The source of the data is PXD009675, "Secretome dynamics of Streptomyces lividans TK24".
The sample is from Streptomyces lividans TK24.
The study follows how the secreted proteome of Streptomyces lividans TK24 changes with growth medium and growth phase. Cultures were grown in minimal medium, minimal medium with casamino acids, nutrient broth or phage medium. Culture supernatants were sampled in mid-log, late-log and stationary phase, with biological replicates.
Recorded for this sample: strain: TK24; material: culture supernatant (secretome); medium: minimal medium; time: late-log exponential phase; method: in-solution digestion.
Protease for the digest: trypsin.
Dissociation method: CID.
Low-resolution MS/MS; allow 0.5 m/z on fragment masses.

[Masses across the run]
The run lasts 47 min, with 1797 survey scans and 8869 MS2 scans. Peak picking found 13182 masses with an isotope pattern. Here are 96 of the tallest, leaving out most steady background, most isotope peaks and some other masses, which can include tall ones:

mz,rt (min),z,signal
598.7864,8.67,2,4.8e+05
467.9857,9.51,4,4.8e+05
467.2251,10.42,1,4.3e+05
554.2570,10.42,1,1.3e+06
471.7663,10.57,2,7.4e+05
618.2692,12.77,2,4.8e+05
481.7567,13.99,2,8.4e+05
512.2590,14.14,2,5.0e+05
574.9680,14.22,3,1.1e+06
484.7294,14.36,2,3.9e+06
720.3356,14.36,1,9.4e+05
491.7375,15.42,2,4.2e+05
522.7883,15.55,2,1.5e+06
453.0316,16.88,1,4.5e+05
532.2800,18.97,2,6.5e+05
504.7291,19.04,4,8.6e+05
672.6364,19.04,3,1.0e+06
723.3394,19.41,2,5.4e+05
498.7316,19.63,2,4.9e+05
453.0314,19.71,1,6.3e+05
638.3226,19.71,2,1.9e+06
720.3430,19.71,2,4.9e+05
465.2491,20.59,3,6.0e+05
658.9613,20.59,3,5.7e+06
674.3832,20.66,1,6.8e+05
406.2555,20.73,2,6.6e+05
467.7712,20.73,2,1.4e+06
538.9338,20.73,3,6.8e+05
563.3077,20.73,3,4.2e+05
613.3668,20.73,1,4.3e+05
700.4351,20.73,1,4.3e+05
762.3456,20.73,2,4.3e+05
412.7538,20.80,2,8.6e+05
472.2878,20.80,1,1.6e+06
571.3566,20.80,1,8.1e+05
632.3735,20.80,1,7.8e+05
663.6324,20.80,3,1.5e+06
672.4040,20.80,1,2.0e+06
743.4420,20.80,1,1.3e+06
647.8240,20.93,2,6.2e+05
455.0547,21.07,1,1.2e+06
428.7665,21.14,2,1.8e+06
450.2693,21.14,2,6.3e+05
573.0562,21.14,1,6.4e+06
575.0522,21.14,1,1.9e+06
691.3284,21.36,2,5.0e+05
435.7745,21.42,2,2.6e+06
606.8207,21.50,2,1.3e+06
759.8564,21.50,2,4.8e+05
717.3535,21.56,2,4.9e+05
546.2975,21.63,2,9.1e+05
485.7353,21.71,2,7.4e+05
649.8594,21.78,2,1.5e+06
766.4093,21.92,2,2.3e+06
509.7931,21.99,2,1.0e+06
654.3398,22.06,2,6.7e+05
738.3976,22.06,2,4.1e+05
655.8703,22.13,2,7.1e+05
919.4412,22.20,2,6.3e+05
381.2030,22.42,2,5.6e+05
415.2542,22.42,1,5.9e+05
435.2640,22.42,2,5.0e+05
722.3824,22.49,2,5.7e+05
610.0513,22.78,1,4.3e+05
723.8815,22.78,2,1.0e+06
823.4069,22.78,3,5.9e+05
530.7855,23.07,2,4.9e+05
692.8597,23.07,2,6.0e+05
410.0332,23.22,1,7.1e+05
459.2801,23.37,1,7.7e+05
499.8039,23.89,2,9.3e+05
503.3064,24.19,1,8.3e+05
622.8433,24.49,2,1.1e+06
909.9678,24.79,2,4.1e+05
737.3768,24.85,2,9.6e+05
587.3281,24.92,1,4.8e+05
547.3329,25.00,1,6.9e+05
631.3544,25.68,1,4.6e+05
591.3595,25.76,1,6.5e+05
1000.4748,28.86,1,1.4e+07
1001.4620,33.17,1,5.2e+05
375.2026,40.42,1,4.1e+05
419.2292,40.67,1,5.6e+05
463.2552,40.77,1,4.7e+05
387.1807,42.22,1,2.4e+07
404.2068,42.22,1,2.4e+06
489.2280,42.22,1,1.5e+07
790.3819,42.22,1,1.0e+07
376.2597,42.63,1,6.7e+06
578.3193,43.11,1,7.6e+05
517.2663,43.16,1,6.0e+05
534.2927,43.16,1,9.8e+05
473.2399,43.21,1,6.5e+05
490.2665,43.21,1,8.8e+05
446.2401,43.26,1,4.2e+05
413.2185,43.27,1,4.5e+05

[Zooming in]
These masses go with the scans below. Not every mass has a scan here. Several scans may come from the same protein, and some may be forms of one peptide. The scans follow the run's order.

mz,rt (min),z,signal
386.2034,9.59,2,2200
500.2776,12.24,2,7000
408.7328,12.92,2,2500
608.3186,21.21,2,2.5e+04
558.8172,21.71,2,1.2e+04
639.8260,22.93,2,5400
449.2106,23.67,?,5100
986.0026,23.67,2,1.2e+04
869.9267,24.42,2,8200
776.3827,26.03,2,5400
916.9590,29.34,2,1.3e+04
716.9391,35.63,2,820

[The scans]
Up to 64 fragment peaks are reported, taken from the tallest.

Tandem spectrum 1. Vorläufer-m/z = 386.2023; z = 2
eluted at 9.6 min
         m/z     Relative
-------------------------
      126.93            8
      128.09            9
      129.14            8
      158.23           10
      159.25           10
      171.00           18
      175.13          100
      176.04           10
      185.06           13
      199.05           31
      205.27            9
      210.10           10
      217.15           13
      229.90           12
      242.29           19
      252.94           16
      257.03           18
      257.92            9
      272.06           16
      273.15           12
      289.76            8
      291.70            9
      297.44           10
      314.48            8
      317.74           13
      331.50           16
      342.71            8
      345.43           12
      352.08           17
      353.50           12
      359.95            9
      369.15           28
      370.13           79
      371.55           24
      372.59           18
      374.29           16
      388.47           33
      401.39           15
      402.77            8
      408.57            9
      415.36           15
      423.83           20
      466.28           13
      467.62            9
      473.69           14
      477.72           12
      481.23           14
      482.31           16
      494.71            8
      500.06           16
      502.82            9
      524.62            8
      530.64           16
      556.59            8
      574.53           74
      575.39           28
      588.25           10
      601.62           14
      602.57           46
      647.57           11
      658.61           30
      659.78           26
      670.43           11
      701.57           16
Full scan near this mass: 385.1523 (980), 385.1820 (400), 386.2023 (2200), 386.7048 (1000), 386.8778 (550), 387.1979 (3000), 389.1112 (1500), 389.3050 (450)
Fragment assignments:
y1 +R	175.13
y2 +P	272.06
y3 +E	401.39
y6 +GAE	658.61
b2 +LG	171.00
b3 +A	242.29
b5-H2O	482.31
Call: LGAEEPR
ID confidence: almost certain
Alternative assignments: n/a

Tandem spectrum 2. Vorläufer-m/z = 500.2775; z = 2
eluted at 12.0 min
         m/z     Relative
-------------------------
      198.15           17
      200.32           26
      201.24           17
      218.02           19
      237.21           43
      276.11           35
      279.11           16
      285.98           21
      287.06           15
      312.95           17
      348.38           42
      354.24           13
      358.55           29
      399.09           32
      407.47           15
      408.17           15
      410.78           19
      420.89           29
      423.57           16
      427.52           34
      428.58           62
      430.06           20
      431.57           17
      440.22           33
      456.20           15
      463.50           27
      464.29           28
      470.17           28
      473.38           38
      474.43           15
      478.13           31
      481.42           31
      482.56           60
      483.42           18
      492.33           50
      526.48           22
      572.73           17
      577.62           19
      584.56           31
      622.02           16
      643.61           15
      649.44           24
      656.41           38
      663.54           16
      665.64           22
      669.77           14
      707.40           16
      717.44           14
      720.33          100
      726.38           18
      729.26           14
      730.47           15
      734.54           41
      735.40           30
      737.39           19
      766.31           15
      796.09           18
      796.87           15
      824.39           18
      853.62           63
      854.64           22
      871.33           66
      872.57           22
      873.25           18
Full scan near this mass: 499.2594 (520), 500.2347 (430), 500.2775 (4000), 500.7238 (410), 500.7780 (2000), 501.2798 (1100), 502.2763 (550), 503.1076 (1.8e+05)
Fragment assignments: -
Call: not identified

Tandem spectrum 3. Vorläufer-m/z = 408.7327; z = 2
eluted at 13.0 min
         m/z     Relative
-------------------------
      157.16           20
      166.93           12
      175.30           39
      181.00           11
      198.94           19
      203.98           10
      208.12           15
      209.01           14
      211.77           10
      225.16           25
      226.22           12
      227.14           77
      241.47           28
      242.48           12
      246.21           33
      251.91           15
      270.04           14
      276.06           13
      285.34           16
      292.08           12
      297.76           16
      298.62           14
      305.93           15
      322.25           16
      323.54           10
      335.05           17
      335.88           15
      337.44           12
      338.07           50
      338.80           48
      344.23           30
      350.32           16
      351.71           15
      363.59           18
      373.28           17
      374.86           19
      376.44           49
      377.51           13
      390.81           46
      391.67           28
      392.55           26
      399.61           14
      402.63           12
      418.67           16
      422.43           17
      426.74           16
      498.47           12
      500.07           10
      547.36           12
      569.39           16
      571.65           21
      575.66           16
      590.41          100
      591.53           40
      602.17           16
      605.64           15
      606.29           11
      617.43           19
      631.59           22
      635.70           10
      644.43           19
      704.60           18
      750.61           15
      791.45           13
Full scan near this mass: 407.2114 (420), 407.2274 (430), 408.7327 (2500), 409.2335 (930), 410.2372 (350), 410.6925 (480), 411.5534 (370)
Fragment assignments:
y1 +R	175.30
y2 +A	246.21
y6	590.41
b2 +LL	227.14
y1-H2O	157.16
y6 M+1	591.53
Call: LLATGDAR
ID confidence: about even
Alternative assignments: n/a

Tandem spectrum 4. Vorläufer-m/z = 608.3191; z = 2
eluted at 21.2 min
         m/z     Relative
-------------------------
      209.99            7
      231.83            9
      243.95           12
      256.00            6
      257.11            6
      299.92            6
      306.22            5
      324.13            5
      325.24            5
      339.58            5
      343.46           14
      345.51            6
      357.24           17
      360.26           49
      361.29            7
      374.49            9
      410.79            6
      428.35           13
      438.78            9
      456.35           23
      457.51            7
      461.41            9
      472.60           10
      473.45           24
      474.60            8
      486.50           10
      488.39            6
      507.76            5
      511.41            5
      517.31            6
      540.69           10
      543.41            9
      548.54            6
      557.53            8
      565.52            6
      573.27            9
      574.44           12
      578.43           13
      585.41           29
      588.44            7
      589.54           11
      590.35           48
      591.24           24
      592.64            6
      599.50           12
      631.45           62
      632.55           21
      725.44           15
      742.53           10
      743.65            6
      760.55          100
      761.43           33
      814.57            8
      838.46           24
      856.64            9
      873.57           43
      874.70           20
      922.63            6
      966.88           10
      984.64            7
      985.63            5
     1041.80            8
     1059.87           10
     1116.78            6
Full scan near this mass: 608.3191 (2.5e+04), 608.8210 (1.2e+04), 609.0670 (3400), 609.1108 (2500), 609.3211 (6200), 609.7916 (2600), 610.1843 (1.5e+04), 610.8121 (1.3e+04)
Fragment assignments:
y4	360.26
y5 +I	473.45
y6 +T	574.44
y7 +G	631.45
y8 +E	760.55
y9 +I	873.57
y12 +GGE	1116.78
b5	456.35
b6 +E	585.41
b9 +GTI	856.64
y8-H2O	742.53
b8-H2O	725.44
b9-H2O	838.46
a5	428.35
prec-H2O++	599.50
y4 M+1	361.29
b5 M+1	457.51
y5 M+1	474.60
y7 M+1	632.55
y8-H2O M+1	743.65
y8 M+1	761.43
y9 M+1	874.70
Call: VGGEIEGTIGAGR
ID confidence: almost certain
Alternative assignments: n/a

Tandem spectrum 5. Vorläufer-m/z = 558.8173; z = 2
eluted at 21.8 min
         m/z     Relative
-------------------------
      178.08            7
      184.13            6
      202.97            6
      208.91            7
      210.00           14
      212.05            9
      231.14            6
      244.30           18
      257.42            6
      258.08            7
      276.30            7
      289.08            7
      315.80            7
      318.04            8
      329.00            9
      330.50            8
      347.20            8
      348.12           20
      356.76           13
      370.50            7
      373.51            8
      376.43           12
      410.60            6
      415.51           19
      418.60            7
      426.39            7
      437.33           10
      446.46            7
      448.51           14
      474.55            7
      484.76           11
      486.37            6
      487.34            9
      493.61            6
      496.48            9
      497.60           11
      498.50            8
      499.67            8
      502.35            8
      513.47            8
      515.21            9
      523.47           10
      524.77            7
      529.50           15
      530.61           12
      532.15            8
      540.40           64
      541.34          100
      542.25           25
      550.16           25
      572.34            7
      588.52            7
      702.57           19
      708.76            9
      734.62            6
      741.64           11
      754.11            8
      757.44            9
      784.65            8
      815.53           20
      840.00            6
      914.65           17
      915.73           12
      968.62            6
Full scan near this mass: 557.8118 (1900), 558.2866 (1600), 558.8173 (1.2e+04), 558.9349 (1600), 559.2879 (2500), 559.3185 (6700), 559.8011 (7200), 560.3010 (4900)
Fragment assignments:
y6	588.52
y7 +N	702.57
y8 +I	815.53
y9 +V	914.65
b4	415.51
b5 +N	529.50
prec-H2O++	550.16
y9 M+1	915.73
Call: TTVINAVGDVK
ID confidence: about even
Alternative assignments: n/a

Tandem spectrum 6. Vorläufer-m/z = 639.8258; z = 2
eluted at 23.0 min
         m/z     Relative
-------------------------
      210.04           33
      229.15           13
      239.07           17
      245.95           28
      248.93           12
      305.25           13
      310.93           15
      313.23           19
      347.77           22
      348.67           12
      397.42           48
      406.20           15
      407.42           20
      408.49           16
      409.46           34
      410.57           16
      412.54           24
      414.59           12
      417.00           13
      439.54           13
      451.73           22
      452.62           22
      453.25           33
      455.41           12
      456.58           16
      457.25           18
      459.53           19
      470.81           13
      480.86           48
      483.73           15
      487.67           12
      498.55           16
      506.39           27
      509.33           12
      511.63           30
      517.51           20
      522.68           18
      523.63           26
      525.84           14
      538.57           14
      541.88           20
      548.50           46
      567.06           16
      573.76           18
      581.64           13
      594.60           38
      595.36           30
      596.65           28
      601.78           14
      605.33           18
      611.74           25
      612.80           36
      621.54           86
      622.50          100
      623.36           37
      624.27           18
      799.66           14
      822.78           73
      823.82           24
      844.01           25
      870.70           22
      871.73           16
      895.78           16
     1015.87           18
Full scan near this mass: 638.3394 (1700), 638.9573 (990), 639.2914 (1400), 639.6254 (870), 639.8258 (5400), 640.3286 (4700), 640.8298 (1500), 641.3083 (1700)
Fragment assignments: -
Call: no reliable match

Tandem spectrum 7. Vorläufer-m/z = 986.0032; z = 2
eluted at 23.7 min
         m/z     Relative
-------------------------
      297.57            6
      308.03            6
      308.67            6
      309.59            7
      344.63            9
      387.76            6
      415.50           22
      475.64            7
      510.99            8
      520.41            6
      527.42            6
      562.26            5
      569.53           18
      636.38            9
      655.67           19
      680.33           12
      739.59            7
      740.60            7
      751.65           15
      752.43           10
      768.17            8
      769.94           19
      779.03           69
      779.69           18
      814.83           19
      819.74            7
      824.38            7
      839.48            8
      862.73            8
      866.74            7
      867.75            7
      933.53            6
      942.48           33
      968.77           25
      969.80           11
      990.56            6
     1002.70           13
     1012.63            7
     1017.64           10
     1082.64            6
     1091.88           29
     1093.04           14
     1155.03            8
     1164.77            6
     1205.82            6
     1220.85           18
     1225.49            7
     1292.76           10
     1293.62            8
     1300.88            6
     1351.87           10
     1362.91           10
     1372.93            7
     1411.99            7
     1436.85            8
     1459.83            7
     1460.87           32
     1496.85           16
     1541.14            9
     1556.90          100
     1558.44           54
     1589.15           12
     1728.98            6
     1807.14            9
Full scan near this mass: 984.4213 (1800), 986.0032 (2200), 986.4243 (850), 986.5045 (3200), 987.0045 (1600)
Fragment assignments:
y4	475.64
y8	933.53
y9 +G	990.56
y10 +T	1091.88
y11 +E	1220.85
y13 +AA	1362.91
y14 +P	1459.83
y15 +P	1556.90
y15++	779.03
y16++ +A	814.83
y17 +T	1728.98
b3 +EIT	344.63
b4 +A	415.50
b7 +PPA	680.33
b8 +A	751.65
b15	1496.85
b9-H2O	862.73
b18-H2O	1807.14
y10 M+1	1093.04
Call: EITAPPAAETGDLTEQVTK
ID confidence: almost certain
Alternative assignments: n/a

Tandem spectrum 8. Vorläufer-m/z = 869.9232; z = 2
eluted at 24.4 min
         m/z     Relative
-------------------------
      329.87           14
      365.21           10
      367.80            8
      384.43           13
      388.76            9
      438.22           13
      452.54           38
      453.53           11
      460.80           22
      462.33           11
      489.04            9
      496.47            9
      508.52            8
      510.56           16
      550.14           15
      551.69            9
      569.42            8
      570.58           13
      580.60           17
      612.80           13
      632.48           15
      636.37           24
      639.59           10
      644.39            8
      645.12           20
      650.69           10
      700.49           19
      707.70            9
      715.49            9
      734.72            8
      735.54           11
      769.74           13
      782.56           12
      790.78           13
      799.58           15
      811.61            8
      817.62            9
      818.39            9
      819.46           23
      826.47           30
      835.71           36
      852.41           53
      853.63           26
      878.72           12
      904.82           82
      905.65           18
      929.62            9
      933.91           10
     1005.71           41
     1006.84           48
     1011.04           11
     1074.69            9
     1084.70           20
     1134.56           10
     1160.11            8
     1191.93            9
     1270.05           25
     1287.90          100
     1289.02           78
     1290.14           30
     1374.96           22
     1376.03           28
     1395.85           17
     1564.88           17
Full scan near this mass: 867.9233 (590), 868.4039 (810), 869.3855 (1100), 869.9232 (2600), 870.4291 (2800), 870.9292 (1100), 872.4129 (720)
Fragment assignments:
y8	904.82
y9 +T	1005.71
y12 +PGQ	1287.90
y13 +S	1374.96
y14++ +Y	769.74
b3 +NSY	365.21
b4 +S	452.54
b7 +PGQ	734.72
b8 +T	835.71
b15	1564.88
b8-H2O	817.62
b4 M+1	453.53
y8 M+1	905.65
y12 M+1	1289.02
Call: NSYSPGQTPAFELTAR
ID confidence: highly likely
Alternative assignments: n/a

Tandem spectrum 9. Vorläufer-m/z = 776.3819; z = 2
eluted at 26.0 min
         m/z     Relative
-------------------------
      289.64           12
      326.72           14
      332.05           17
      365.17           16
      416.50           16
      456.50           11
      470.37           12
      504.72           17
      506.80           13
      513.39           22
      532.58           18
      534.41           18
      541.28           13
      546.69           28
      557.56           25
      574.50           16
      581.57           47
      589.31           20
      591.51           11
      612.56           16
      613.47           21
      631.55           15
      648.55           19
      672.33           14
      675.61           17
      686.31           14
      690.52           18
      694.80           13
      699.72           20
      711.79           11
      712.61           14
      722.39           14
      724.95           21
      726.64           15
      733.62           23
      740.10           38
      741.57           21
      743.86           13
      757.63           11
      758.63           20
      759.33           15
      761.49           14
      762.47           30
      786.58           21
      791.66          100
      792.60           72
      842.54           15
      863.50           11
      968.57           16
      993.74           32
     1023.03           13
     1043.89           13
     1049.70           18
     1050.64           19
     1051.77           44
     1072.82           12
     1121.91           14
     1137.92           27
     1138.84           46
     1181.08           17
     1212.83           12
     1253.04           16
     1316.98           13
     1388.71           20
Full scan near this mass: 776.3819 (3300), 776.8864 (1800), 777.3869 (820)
Fragment assignments:
y5	581.57
y6 +L	694.80
y7 +P	791.66
y9 +SD	993.74
y10 +G	1050.64
y11 +S	1137.92
b8	761.49
b11 +PLT	1072.82
b6-H2O	541.28
Call: IGEDSGSDPLTGYLK
ID confidence: almost certain
Alternative assignments: n/a

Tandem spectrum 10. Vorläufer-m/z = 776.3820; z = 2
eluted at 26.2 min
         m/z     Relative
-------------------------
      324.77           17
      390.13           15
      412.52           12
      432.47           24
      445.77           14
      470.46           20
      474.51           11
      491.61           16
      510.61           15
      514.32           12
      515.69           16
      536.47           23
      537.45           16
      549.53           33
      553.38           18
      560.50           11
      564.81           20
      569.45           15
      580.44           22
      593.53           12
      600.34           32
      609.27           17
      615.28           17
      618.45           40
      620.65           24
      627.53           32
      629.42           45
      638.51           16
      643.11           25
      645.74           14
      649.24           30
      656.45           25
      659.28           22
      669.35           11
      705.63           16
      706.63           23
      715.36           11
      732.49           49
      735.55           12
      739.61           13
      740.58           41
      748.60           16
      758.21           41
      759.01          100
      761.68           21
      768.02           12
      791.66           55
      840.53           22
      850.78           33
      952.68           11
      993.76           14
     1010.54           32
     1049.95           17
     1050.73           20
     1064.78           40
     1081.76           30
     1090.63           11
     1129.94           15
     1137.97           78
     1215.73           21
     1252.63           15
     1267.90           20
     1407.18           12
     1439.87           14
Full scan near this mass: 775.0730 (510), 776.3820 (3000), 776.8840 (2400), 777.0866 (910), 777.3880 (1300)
Same precursor as scan 9 and at about the same time. Shared peaks include that scan's y7, y9 and y10.
Fragment assignments:
y7	791.66
y9 +SD	993.76
y10 +G	1050.73
y11++ +S	569.45
y12 +D	1252.63
Call: IGEDSGSDPLTGYLK
ID confidence: highly likely
Alternative assignments: n/a

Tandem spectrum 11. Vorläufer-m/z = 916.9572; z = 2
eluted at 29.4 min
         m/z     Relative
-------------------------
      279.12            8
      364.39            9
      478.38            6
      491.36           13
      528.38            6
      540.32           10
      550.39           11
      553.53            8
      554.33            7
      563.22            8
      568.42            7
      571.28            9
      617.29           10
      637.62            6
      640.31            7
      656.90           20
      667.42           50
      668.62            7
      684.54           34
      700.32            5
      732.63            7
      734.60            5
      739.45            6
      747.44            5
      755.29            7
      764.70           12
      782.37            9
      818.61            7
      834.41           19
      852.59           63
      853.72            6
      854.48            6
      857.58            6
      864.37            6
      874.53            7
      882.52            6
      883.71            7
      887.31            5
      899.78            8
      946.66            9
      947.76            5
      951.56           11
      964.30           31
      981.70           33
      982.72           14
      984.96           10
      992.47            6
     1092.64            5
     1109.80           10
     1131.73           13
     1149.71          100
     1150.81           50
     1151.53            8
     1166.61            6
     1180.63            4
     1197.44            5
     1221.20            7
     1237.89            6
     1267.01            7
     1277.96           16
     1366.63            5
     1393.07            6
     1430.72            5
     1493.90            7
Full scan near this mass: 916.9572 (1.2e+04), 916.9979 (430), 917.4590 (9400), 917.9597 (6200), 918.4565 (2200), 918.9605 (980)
Fragment assignments:
y5	550.39
y6 +S	637.62
y8 +QS	852.59
y9 +V	951.56
y11 +PT	1149.71
y13 +GA	1277.96
b7	684.54
b9 +PT	882.52
b10 +V	981.70
b11 +Q	1109.80
b15	1493.90
y11-H2O	1131.73
b7-NH3	667.42
b8-NH3	764.70
b11-NH3	1092.64
a5	528.38
y8 M+1	853.72
b10 M+1	982.72
y11 M+1	1150.81
Call: INVNDGAPTVQSSPLSSF
ID confidence: almost certain
Alternative assignments: n/a

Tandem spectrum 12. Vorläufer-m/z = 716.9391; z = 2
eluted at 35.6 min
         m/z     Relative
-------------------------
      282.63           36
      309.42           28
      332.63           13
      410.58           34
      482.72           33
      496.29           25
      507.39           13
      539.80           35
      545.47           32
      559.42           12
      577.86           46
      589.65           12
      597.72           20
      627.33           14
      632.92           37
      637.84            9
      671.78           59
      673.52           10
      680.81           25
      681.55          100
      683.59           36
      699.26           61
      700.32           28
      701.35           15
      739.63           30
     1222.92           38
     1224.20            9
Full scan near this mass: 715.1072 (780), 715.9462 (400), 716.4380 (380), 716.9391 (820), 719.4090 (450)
Fragment assignments: -
Call: none found

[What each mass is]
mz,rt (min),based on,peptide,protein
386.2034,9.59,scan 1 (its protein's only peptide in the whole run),LGAEEPR,Sporulation-control protein (A0ABN4E3G4) (rests on one peptide)
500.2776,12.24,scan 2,unknown,-
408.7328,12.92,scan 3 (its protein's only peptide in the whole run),LLATGDAR (uncertain),"fabH1, if the peptide is right (rests on one peptide)"
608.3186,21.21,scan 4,VGGEIEGTIGAGR,AG2 protein (A0ABN4DQP7)
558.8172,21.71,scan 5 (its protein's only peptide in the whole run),TTVINAVGDVK (uncertain),"Uncharacterized protein (A0ABM5R1W3), if the peptide is right (rests on one peptide)"
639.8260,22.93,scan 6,unknown,-
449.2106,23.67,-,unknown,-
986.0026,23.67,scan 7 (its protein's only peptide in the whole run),EITAPPAAETGDLTEQVTK,Lipoprotein (A0ABN4DWK6) (rests on one peptide)
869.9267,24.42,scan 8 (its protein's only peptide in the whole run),NSYSPGQTPAFELTAR,Secreted protein (A0ABM5R4K0) (rests on one peptide)
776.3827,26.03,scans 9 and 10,IGEDSGSDPLTGYLK,AG2 protein (A0ABN4DQP7)
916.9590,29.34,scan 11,INVNDGAPTVQSSPLSSF,WXG100 family type VII secretion target (A0ABN4DQ15)
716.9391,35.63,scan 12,unknown,-

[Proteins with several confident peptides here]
- Scans 4, 9 and 10: 2 peptides of AG2 protein (SLIV_10010, A0ABN4DQP7). These scans cover residues 366-380 and 609-621 of its 770 residues.